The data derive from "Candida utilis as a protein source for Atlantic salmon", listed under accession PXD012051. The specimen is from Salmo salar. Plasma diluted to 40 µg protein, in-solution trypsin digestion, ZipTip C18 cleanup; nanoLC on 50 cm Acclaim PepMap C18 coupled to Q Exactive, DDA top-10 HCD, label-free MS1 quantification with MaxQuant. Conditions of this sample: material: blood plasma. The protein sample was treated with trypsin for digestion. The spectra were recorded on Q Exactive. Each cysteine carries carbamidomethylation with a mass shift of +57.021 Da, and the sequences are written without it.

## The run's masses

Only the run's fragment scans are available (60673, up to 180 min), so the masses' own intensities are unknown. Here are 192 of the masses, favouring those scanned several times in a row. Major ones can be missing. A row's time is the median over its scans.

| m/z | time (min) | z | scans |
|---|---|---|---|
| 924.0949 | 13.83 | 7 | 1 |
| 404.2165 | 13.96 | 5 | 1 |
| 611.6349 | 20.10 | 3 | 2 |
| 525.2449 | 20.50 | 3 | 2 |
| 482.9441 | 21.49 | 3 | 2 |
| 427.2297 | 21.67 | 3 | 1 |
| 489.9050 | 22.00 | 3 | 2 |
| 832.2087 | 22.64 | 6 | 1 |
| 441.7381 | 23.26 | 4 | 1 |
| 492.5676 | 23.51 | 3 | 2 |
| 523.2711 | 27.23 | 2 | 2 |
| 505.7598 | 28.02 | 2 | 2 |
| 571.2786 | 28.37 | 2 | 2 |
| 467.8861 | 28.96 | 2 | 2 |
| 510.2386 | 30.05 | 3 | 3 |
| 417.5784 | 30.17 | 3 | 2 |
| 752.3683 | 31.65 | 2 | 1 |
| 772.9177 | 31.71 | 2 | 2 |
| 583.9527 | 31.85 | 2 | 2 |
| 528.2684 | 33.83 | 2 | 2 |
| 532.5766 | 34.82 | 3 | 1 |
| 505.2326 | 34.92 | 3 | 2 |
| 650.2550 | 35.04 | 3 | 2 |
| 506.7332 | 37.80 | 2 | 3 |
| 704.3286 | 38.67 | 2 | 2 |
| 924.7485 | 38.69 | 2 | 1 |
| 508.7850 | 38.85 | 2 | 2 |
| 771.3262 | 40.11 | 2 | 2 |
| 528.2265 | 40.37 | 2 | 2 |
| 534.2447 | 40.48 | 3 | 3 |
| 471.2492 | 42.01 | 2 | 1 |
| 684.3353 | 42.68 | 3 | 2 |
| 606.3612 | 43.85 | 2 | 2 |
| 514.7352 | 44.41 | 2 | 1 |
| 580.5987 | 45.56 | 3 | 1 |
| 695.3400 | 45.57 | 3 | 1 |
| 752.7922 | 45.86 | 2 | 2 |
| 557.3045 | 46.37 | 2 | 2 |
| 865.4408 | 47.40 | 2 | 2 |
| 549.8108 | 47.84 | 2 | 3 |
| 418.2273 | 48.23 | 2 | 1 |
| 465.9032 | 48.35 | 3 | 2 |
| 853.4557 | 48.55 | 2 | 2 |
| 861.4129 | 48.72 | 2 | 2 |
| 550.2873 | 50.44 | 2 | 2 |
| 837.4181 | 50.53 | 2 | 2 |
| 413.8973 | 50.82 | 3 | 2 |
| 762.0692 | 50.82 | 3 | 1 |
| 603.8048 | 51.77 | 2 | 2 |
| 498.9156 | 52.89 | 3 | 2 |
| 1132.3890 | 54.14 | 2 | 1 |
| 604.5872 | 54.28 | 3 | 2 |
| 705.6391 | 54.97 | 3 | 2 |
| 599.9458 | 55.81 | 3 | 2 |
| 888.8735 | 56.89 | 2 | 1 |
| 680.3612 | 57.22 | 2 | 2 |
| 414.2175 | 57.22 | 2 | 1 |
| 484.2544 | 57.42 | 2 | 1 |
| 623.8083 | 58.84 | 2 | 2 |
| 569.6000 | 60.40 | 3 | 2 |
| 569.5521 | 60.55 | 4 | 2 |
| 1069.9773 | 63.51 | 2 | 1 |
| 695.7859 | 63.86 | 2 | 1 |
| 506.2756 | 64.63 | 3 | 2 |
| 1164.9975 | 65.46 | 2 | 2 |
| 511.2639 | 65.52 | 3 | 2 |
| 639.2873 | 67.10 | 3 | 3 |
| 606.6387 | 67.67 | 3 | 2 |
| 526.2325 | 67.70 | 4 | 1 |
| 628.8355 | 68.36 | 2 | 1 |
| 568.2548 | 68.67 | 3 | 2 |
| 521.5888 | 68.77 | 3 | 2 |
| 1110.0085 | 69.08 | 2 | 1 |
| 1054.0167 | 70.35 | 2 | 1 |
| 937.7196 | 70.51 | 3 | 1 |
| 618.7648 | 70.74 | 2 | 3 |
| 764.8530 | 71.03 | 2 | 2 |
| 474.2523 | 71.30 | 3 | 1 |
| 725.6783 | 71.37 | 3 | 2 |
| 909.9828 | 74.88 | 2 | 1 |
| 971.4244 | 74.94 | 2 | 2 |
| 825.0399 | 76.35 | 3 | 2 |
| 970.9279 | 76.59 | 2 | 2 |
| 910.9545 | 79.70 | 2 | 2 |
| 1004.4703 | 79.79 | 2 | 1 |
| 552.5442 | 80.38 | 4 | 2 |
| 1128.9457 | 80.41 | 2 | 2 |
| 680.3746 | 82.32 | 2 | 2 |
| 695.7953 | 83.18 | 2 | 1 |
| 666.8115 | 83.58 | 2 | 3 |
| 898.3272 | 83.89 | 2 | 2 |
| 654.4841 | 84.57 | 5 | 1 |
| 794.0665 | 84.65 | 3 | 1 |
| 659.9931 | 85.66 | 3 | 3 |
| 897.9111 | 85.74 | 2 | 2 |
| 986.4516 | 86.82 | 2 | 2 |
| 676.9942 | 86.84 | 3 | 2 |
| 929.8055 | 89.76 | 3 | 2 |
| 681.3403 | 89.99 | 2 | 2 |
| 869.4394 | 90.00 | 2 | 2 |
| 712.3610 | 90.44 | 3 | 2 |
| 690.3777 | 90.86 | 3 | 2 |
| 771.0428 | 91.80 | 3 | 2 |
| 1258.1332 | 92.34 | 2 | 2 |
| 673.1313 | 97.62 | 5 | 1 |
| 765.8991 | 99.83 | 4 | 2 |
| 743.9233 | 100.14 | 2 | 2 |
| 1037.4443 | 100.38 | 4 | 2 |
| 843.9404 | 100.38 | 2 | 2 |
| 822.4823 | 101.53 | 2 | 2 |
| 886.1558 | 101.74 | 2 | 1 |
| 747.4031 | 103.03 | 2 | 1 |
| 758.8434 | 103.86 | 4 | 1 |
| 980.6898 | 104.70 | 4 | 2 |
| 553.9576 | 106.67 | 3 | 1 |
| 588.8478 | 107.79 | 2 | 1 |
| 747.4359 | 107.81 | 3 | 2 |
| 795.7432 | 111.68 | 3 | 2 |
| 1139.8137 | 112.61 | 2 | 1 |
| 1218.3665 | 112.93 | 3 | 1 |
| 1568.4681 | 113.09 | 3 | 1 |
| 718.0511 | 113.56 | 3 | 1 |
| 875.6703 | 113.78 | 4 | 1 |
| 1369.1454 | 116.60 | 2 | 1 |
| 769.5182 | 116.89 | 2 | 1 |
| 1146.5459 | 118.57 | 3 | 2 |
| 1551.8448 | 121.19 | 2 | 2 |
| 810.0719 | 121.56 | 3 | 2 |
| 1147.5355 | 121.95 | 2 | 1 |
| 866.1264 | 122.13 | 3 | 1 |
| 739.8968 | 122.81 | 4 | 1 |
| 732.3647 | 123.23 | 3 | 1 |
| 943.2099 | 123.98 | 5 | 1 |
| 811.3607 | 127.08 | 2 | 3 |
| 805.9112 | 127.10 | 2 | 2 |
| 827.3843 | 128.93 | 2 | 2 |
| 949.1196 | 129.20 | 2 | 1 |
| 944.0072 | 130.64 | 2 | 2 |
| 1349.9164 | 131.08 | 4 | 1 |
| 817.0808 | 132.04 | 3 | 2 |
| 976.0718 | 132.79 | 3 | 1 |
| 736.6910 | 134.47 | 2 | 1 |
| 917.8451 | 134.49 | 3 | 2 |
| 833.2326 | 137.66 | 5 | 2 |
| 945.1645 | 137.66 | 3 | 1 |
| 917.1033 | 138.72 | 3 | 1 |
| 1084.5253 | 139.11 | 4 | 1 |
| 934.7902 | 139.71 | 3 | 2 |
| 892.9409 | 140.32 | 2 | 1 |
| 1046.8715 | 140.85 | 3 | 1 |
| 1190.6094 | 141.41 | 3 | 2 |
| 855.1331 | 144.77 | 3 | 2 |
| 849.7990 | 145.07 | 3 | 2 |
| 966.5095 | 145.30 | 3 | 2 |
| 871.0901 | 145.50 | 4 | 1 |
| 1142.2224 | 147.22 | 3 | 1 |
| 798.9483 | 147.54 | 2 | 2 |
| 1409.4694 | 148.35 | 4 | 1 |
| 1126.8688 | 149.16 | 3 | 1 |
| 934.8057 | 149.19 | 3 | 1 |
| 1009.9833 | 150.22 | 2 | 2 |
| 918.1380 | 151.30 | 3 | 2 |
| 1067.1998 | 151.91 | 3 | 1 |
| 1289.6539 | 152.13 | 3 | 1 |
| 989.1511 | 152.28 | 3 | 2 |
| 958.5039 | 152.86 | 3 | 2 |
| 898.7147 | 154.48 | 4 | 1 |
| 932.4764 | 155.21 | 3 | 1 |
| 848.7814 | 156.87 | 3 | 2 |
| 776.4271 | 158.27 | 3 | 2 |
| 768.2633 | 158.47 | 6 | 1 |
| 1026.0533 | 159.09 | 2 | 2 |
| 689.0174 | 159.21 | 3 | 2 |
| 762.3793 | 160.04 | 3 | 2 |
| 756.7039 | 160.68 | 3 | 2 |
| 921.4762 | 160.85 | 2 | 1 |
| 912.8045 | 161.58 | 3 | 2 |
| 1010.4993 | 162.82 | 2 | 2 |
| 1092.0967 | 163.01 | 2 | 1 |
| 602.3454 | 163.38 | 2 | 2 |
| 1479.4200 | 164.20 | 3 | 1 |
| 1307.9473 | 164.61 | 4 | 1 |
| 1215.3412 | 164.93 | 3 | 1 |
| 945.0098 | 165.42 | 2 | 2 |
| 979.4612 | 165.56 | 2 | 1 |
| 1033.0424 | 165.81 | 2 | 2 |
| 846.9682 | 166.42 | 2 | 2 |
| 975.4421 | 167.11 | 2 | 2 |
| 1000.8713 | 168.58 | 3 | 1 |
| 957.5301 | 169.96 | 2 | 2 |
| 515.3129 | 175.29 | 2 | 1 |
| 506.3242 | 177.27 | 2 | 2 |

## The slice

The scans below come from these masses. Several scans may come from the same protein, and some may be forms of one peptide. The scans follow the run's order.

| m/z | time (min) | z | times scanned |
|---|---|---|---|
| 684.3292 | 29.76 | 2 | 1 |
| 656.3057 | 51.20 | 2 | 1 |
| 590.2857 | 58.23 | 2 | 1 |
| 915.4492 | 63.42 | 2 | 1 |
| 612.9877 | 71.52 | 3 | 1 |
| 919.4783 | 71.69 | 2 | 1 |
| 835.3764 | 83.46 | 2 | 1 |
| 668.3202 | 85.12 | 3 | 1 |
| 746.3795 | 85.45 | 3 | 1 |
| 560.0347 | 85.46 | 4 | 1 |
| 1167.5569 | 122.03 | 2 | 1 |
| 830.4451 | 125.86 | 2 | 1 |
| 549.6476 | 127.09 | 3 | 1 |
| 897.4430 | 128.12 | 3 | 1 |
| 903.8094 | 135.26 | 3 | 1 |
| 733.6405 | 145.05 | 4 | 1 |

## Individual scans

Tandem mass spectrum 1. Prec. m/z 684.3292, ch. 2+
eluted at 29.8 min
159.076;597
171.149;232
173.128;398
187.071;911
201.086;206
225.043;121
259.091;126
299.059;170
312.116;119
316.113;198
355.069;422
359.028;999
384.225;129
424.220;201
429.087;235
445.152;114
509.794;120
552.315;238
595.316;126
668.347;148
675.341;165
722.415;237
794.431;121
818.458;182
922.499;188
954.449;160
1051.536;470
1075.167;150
Peak annotations:
a2: 159.076
b2: 187.071
int AE: 201.086
int EE: 259.091
b3: 316.113
y3: 424.220
b4: 445.152
y4: 552.315
y6: 722.415
y8: 922.499
y9: 1051.536
Sequence: DAEEAEGIKNYK via the M+1 peak
Certainty: 0.99
Alternative assignments: none close
From: C3/C5 convertase (LOC106569366, A0A1S3LZP4)

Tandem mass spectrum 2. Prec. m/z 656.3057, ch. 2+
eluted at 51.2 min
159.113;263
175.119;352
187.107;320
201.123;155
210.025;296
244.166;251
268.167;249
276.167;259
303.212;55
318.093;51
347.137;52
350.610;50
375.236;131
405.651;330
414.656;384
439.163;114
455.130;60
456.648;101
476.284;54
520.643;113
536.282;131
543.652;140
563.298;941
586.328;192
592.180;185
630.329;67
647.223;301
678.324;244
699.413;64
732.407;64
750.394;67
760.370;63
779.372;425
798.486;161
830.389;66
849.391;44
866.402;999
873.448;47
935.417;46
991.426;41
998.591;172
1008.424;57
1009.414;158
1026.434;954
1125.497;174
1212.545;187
Peak annotations:
a2: 159.113
y1: 175.119
b2: 187.107
int SI: 201.123
b3-H2O: 268.167
int SVC: 347.137
y3: 375.236
y5: 563.298
y6: 678.324
y7: 779.372
y8: 866.402
y9-H2O: 1008.424
y9-NH3: 1009.414
y9: 1026.434
y10: 1125.497
y11: 1212.545
Sequence: VSVCSTDGMSIR
Certainty: 0.99
Alternative assignments: none close
From: C3/C5 convertase (LOC106569366, A0A1S3LZP4)

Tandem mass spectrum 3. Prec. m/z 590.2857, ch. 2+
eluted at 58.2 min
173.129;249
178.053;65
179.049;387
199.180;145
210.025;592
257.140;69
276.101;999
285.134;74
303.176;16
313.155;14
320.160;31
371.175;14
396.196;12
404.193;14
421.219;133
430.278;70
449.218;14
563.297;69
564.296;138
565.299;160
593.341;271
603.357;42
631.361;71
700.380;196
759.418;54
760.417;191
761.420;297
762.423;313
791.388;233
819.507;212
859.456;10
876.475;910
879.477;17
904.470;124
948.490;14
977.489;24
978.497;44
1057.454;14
Peak annotations:
y1: 179.049
y2: 276.101
y3-H2O: 371.175
b6 2+: 396.196
b3-NH3: 404.193
b3: 421.219
a5: 603.357
b5: 631.361
b6: 791.388
a7: 876.475
b7: 904.470
Sequence: YTRPICIPC
Certainty: 0.99
Alternative assignments: none close
From: C3/C5 convertase (LOC106569366, A0A1S3LZP4)

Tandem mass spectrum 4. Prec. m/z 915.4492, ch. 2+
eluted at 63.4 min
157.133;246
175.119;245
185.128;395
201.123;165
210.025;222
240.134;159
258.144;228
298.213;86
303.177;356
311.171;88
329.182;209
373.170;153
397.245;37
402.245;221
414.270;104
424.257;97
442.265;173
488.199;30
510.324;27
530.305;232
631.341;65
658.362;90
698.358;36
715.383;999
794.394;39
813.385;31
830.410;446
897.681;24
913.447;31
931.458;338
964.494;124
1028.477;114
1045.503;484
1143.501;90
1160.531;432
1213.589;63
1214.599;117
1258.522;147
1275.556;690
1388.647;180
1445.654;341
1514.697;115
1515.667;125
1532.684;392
Peak annotations:
a2: 157.133
y1: 175.119
b2: 185.128
int IS: 201.123
int ISG-H2O: 240.134
int ISG: 258.144
b3: 298.213
y2: 303.177
int AISG: 329.182
int SGLD: 373.170
y3: 402.245
a5: 414.270
b5-H2O: 424.257
b5: 442.265
y4: 530.305
y5: 658.362
y6-NH3: 698.358
y6: 715.383
y7-NH3: 813.385
y7: 830.410
y8-H2O: 913.447
y8: 931.458
y9-NH3: 1028.477
y9: 1045.503
y10-NH3: 1143.501
y10: 1160.531
y11-NH3: 1258.522
y11: 1275.556
y12: 1388.647
y13: 1445.654
y14-NH3: 1515.667
y14: 1532.684
Sequence: LAISGLDDNTDGQQVQR
Certainty: 0.99
Alternative assignments: none close
From: C3/C5 convertase (LOC106569366, A0A1S3LZP4)

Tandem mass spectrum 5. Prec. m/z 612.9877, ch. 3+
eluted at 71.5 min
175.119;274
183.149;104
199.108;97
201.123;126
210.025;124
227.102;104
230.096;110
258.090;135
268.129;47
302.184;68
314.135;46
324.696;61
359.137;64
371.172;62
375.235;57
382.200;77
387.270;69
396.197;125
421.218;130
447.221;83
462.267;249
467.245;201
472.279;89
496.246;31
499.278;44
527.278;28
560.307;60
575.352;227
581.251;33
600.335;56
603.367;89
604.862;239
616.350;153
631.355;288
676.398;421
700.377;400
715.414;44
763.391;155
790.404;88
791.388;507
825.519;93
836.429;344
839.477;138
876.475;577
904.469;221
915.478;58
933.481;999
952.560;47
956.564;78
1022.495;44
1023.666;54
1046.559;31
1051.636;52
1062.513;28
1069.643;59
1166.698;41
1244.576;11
Compared with scan 3, the neutral mass is about 657.38 Da heavier. Recurring here: that scan's b3, b5, b6, b6 2+ and b7. Shifted by that mass: scan 3's y1 to 836.429 (y7 here), y2 to 933.481 (y8 here).
Peak annotations:
y1: 175.119
int IS: 201.123
int PC-CO: 230.096
int PC: 258.090
int PCT: 359.137
int PIC: 371.172
y3: 375.235
b6 2+: 396.197
b3: 421.218
y4: 462.267
y8 2+: 467.245
int RPIC: 527.278
y5: 575.352
b5: 631.355
y6: 676.398
a6: 763.391
b6: 791.388
y7: 836.429
a7: 876.475
b7: 904.469
y8-H2O: 915.478
y8: 933.481
y9: 1046.559
Sequence: YTRPICIPCTISSIR
Certainty: 0.99
Alternative assignments: none close
From: C3/C5 convertase (LOC106569366, A0A1S3LZP4)

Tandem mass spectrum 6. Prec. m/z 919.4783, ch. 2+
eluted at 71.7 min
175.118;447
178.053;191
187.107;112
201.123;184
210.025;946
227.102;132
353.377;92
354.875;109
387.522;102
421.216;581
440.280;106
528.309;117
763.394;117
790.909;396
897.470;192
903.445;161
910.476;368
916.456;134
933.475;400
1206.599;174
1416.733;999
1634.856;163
Peak annotations:
y1: 175.118
int IS: 201.123
b3: 421.216
precursor-NH3 2+: 910.476
y8-NH3: 916.456
y8: 933.475
y10: 1206.599
y12: 1416.733
Sequence: YTRPICIPCTISSIR via the M+1 peak
Certainty: 0.90
Alternative assignments: none close
From: C3/C5 convertase (LOC106569366, A0A1S3LZP4)

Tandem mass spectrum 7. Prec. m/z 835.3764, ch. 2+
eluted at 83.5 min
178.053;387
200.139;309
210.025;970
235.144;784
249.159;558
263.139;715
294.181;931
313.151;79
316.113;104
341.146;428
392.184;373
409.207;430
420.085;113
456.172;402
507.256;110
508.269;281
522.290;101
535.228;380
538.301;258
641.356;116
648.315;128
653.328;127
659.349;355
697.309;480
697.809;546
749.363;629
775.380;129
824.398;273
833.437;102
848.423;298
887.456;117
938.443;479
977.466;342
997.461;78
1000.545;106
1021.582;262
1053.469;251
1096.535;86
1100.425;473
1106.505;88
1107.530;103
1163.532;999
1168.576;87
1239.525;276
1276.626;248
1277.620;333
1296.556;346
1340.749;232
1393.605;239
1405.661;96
Peak annotations:
a2: 249.159
y2: 294.181
int PGGE: 341.146
y3-NH3: 392.184
y3: 409.207
int PGGED: 456.172
y4: 522.290
y5: 653.328
y13 2+: 697.309
y13 2+ isotope: 697.809
y6-H2O: 749.363
y7: 824.398
y8: 938.443
y9: 1053.469
y11: 1239.525
y12: 1296.556
y13: 1393.605
Sequence: LYPGGEDNGNMLDFK
Certainty: 0.99
Alternative assignments: none close
From: GDH/6PGL endoplasmic bifunctional protein (LOC106582765, A0A1S3P282)

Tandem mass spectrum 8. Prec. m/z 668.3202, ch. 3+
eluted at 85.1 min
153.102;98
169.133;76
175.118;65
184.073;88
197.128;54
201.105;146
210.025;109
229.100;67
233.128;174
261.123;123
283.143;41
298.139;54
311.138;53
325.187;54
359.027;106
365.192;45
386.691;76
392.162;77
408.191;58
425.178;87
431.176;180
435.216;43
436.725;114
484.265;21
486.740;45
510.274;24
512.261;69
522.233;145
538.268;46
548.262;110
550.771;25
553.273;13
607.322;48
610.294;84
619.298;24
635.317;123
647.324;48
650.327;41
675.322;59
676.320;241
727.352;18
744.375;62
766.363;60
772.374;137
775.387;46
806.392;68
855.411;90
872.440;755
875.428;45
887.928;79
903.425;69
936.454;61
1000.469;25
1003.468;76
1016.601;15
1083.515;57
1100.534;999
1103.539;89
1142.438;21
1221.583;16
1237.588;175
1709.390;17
Peak annotations:
int PV-CO: 169.133
y1: 175.118
int PV: 197.128
a2: 201.105
b2: 229.100
int PY-CO: 233.128
int PY: 261.123
int YF-CO: 283.143
int YF: 311.138
int PVQ: 325.187
int NIH: 365.192
b3: 392.162
int PYF: 408.191
int YFN: 425.178
y7 2+: 436.725
int FNIH: 512.261
int PYFN: 522.233
int YFNI: 538.268
y4: 548.262
y9 2+: 550.771
y10 2+: 619.298
int PYFNI: 635.317
y5: 676.320
b6: 766.363
int PYFNIH: 772.374
y6: 775.387
y13 2+: 806.392
y7-NH3: 855.411
y7: 872.440
a7: 875.428
y14 2+: 887.928
b7: 903.425
y15 2+: 936.454
b8: 1000.469
y8: 1003.468
y9-NH3: 1083.515
y9: 1100.534
y10: 1237.588
Sequence: MPYFNIHPMPVQMNQR
Certainty: 0.99
Alternative assignments: none close
From: GDH/6PGL endoplasmic bifunctional protein (LOC106582765, A0A1S3P282)

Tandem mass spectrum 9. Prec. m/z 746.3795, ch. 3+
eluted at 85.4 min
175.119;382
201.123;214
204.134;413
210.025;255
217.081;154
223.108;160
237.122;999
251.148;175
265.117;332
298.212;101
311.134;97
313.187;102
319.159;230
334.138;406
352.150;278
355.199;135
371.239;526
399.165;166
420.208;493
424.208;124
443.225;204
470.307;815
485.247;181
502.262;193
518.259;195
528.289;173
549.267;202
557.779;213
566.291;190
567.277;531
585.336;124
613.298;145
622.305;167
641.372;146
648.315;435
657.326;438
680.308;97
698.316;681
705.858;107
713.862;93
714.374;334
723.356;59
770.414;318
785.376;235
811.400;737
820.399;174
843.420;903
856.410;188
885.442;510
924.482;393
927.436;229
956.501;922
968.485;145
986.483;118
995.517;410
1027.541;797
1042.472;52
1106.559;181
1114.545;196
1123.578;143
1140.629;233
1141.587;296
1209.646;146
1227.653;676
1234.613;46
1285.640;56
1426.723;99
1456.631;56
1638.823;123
Peak annotations:
y2: 204.134
int AII: 298.212
int QAI: 313.187
y3: 319.159
y4: 420.208
b7 2+: 443.225
b4: 528.289
y5-H2O: 549.267
b9 2+: 557.779
y5: 567.277
b10-NH3 2+: 613.298
b5: 641.372
b11-H2O 2+: 648.315
b11 2+: 657.326
y6-H2O: 680.308
y6: 698.316
b12 2+: 713.862
b6: 770.414
y7: 811.400
b7: 885.442
y8: 924.482
b8-H2O: 968.485
b8: 986.483
y9: 995.517
y10-NH3: 1106.559
b9: 1114.545
y10: 1123.578
y11-NH3: 1234.613
b12: 1426.723
Sequence: KRNELEDTQQAIIMFTDGK
Certainty: 0.99
Alternative assignments: none close
From: C3/C5 convertase (LOC106569366, A0A1S3LZP4)
Probable second peptide in the scan: TYSLAIEEDVPVR, 2+, precursor 746.39. Ions: y1 175.119, b2 265.117, b3 352.150, y3 371.239, y4 470.307, y5 585.336, y6 714.374, y7 843.420, y8 956.501, y9 1027.541, y10 1140.629, y11 1227.653

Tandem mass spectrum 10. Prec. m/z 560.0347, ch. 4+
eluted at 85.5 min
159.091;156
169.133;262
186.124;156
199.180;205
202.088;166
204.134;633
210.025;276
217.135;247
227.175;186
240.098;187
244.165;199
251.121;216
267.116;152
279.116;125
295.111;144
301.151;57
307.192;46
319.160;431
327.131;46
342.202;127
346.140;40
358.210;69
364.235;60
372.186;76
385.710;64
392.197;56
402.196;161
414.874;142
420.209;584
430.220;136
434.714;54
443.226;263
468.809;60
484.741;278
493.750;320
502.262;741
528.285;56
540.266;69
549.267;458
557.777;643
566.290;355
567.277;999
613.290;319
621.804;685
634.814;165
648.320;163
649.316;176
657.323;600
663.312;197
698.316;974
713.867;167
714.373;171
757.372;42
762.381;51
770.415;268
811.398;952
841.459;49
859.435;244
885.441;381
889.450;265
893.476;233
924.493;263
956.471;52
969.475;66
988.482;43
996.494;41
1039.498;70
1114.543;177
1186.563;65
Same neutral mass as scan 9, at another charge and at about the same time. Recurring here: that scan's b12 2+, y2, y3, y4, y5, y6, y7 and y8.
Peak annotations:
y2-H2O: 186.124
int II-CO: 199.180
y2: 204.134
int II: 227.175
int MF-CO: 251.121
int MF: 279.116
y3-H2O: 301.151
y3: 319.160
b9 3+: 372.186
b6 2+: 385.710
int IMF: 392.197
y4-H2O: 402.196
b10 3+: 414.874
y4: 420.209
b7-NH3 2+: 434.714
b7 2+: 443.226
b8-H2O 2+: 484.741
b8 2+: 493.750
b4: 528.285
y5-H2O: 549.267
b9 2+: 557.777
y5: 567.277
b10-NH3 2+: 613.290
b10 2+: 621.804
b11-H2O 2+: 648.320
b11 2+: 657.323
y6: 698.316
b12 2+: 713.867
b12 2+ isotope: 714.373
b6: 770.415
y7: 811.398
b7: 885.441
y8: 924.493
b8-NH3: 969.475
b9: 1114.543
Sequence: KRNELEDTQQAIIMFTDGK
Certainty: 0.99
Alternative assignments: none close
From: C3/C5 convertase (LOC106569366, A0A1S3LZP4)

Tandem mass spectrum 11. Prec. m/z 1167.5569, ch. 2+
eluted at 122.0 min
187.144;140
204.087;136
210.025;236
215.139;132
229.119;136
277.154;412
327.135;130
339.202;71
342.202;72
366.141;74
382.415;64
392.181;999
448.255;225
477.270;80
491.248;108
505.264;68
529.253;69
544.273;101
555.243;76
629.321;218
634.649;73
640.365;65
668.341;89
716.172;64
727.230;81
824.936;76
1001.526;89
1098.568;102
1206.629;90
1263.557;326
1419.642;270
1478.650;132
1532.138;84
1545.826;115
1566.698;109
Peak annotations:
int LD: 229.119
b2: 277.154
int LDI: 342.202
b3: 392.181
a4: 477.270
int DIYV: 491.248
b4: 505.264
y11: 1263.557
y13: 1419.642
y14: 1566.698
Sequence: YLDIYVFGVGAEMNEEEINK via the M+1 peak
Certainty: 0.90
Alternative assignments: none close
From: C3/C5 convertase (LOC106569366, A0A1S3LZP4)

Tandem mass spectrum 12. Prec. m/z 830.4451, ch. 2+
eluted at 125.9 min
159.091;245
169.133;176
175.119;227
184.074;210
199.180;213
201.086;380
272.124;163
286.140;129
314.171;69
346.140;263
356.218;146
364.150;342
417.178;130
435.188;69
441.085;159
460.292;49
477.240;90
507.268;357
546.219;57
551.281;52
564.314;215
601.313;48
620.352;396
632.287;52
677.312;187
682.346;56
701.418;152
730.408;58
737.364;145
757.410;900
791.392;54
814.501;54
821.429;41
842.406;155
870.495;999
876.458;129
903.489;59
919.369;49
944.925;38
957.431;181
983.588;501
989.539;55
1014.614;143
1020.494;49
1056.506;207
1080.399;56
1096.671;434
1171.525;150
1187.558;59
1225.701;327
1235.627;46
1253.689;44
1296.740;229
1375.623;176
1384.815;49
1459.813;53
Peak annotations:
y1: 175.119
b2: 201.086
int AEL: 314.171
b3-H2O: 346.140
int ELI: 356.218
b3: 364.150
b4-H2O: 417.178
b4: 435.188
y4: 507.268
b5-H2O: 546.219
y5: 620.352
b6: 677.312
y12 2+: 730.408
y6: 757.410
precursor-H2O 2+: 821.429
y7: 870.495
b8: 903.489
y8: 983.588
y9: 1096.671
y10: 1225.701
y11: 1296.740
y12: 1459.813
Sequence: EAYAELILHIFQGR
Certainty: 0.99
Alternative assignments: none close
From: GDH/6PGL endoplasmic bifunctional protein (LOC106582765, A0A1S3P282)

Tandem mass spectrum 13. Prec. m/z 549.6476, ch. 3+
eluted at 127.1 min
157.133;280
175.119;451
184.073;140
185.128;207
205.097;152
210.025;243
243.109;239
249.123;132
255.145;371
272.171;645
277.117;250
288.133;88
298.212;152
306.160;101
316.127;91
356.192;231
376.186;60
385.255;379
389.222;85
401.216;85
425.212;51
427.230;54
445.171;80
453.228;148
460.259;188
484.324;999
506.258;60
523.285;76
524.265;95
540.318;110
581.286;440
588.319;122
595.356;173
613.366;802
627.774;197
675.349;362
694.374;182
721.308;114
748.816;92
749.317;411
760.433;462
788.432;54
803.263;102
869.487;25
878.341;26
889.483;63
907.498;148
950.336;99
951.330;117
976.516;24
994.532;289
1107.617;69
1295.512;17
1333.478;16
Peak annotations:
a2: 157.133
y1: 175.119
b2: 185.128
int NQ: 243.109
int FE-CO: 249.123
y2-NH3: 255.145
y2: 272.171
int FE: 277.117
b3: 298.212
int INQ: 356.192
int FEV: 376.186
y3: 385.255
y4: 484.324
b5-NH3: 523.285
b5: 540.318
y5-H2O: 595.356
y5: 613.366
y6: 760.433
b8-H2O: 869.487
y7: 907.498
y8-H2O: 976.516
y8: 994.532
y9: 1107.617
Sequence: ALINQISFFEVIPR
Certainty: 0.99
Alternative assignments: none close
From: C3/C5 convertase (LOC106569366, A0A1S3LZP4)

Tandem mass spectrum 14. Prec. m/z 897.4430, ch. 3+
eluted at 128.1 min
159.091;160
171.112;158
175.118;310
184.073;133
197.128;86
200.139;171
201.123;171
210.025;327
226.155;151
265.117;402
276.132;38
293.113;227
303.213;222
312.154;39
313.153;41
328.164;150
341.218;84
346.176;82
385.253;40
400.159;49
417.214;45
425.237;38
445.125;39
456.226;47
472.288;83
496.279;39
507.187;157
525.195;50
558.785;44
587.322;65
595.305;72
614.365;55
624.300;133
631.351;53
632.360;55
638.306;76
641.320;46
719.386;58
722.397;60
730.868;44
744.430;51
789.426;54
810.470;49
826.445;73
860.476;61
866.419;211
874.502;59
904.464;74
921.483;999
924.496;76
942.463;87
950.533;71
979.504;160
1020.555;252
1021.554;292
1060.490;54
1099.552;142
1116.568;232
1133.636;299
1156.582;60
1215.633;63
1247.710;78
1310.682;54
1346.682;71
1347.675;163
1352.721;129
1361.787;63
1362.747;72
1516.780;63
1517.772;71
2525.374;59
Peak annotations:
a2: 265.117
int FAG: 276.132
b2: 293.113
int PTF-H2O: 328.164
int PTF: 346.176
int PTFA: 417.214
b4-H2O: 525.195
y9 2+: 558.785
y5: 638.306
y7: 866.419
y8: 979.504
y9-NH3: 1099.552
y9: 1116.568
y10: 1215.633
y11: 1346.682
y11 isotope: 1347.675
y13: 1516.780
y13 isotope: 1517.772
Sequence: EYYSLTPTFAGIMVHIDIAQYEK via the M+1 peak
Certainty: 0.90
Alternative assignments: none close
From: GDH/6PGL endoplasmic bifunctional protein (LOC106582765, A0A1S3P282)

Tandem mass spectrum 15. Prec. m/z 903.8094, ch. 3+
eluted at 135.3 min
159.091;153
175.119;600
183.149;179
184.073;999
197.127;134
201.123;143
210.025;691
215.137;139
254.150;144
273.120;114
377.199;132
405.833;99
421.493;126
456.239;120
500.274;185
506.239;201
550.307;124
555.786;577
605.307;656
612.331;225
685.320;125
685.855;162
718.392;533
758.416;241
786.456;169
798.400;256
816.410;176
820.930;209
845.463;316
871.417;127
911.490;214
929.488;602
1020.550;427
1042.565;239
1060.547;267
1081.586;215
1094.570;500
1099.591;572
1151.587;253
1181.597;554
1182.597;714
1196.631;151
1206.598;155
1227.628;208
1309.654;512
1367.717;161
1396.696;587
Peak annotations:
y1: 175.119
a2: 183.149
int TL-H2O: 197.127
int TL: 215.137
y3: 377.199
b5: 456.239
y4: 506.239
y5: 605.307
y6: 718.392
b9-H2O: 798.400
b9: 816.410
b10-H2O: 911.490
b10: 929.488
b11: 1042.565
b12-H2O: 1081.586
y9: 1094.570
b12: 1099.591
y10: 1181.597
y10 isotope: 1182.597
y12: 1309.654
y13: 1396.696
Sequence: LPGTSTSATLIGLTSGASYNVIVEAMR
Certainty: 0.99
Alternative assignments: none close
From: Fibronectin (fn1a, A0ABM3DPW9)

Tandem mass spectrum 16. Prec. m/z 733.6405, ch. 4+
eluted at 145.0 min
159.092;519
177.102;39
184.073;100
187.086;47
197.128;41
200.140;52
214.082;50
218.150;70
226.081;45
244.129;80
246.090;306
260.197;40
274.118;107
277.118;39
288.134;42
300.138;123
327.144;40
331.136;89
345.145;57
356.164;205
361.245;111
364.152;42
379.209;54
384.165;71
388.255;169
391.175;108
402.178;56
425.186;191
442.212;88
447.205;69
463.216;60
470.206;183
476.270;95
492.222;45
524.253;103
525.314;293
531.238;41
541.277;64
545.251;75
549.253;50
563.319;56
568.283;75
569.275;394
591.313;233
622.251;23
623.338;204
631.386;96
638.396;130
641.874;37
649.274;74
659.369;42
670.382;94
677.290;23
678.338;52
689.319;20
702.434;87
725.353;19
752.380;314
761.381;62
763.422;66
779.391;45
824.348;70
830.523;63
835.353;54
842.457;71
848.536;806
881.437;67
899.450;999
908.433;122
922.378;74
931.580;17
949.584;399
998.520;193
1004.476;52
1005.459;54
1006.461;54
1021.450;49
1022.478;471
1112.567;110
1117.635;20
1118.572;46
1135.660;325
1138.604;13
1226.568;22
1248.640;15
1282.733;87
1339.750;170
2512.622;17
Peak annotations:
imm(W): 159.092
y2-H2O: 200.140
y2: 218.150
b2: 244.129
int SW: 274.118
int WT: 288.134
int HGLA: 379.209
y4: 388.255
int WGF: 391.175
int ASWG: 402.178
int DSFI: 463.216
int GFWT: 492.222
y5: 525.314
a5: 563.319
b10 2+: 568.283
b5: 591.313
y6: 638.396
y11 2+: 641.874
y12 2+: 670.382
b6: 678.338
b7-H2O: 761.381
y13 2+: 763.422
b7: 779.391
y15 2+: 842.457
y8: 848.536
b8: 908.433
y9-H2O: 931.580
y9: 949.584
b9-H2O: 1004.476
b9-NH3: 1005.459
b9-NH3 isotope: 1006.461
b9: 1022.478
y10-H2O: 1117.635
y10: 1135.660
b11: 1248.640
y11: 1282.733
y12: 1339.750
Sequence: KDSFISTENLLASWGFWTPLLHGLAK
Certainty: 0.99
Alternative assignments: none close
From: GDH/6PGL endoplasmic bifunctional protein (LOC106582765, A0A1S3P282)

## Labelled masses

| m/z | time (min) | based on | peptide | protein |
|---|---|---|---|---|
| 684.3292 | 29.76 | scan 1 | DAEEAEGIKNYK via the M+1 peak | C3/C5 convertase (A0A1S3LZP4) |
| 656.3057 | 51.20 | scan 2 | VSVCSTDGMSIR | C3/C5 convertase (A0A1S3LZP4) |
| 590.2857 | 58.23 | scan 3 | YTRPICIPC | C3/C5 convertase (A0A1S3LZP4) |
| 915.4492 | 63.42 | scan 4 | LAISGLDDNTDGQQVQR | C3/C5 convertase (A0A1S3LZP4) |
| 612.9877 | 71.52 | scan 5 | YTRPICIPCTISSIR | C3/C5 convertase (A0A1S3LZP4) |
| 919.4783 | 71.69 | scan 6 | YTRPICIPCTISSIR via the M+1 peak | C3/C5 convertase (A0A1S3LZP4) |
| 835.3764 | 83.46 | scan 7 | LYPGGEDNGNMLDFK | GDH/6PGL endoplasmic bifunctional protein (A0A1S3P282) |
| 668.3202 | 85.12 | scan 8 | MPYFNIHPMPVQMNQR | GDH/6PGL endoplasmic bifunctional protein (A0A1S3P282) |
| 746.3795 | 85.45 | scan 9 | KRNELEDTQQAIIMFTDGK | C3/C5 convertase (A0A1S3LZP4) |
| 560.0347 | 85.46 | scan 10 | KRNELEDTQQAIIMFTDGK | C3/C5 convertase (A0A1S3LZP4) |
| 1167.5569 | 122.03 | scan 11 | YLDIYVFGVGAEMNEEEINK via the M+1 peak | C3/C5 convertase (A0A1S3LZP4) |
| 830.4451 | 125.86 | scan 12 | EAYAELILHIFQGR | GDH/6PGL endoplasmic bifunctional protein (A0A1S3P282) |
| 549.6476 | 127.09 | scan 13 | ALINQISFFEVIPR | C3/C5 convertase (A0A1S3LZP4) |
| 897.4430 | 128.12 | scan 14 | EYYSLTPTFAGIMVHIDIAQYEK via the M+1 peak | GDH/6PGL endoplasmic bifunctional protein (A0A1S3P282) |
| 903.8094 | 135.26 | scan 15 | LPGTSTSATLIGLTSGASYNVIVEAMR | fn1a |
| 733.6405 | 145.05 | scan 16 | KDSFISTENLLASWGFWTPLLHGLAK | GDH/6PGL endoplasmic bifunctional protein (A0A1S3P282) |

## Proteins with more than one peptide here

- Scans 1, 2, 3, 4, 5, 6, 9, 10, 11 and 13: 8 peptides of C3/C5 convertase (LOC106569366, A0A1S3LZP4). These scans cover residues 24-35, 230-246, 282-295, 356-374, 403-422, 574-588 and 642-653 of its 753 residues.
- Scans 7, 8, 12, 14 and 16: 5 peptides of GDH/6PGL endoplasmic bifunctional protein (LOC106582765, A0A1S3P282). These scans cover residues 337-359, 460-499, 504-518 and 650-665 of its 795 residues.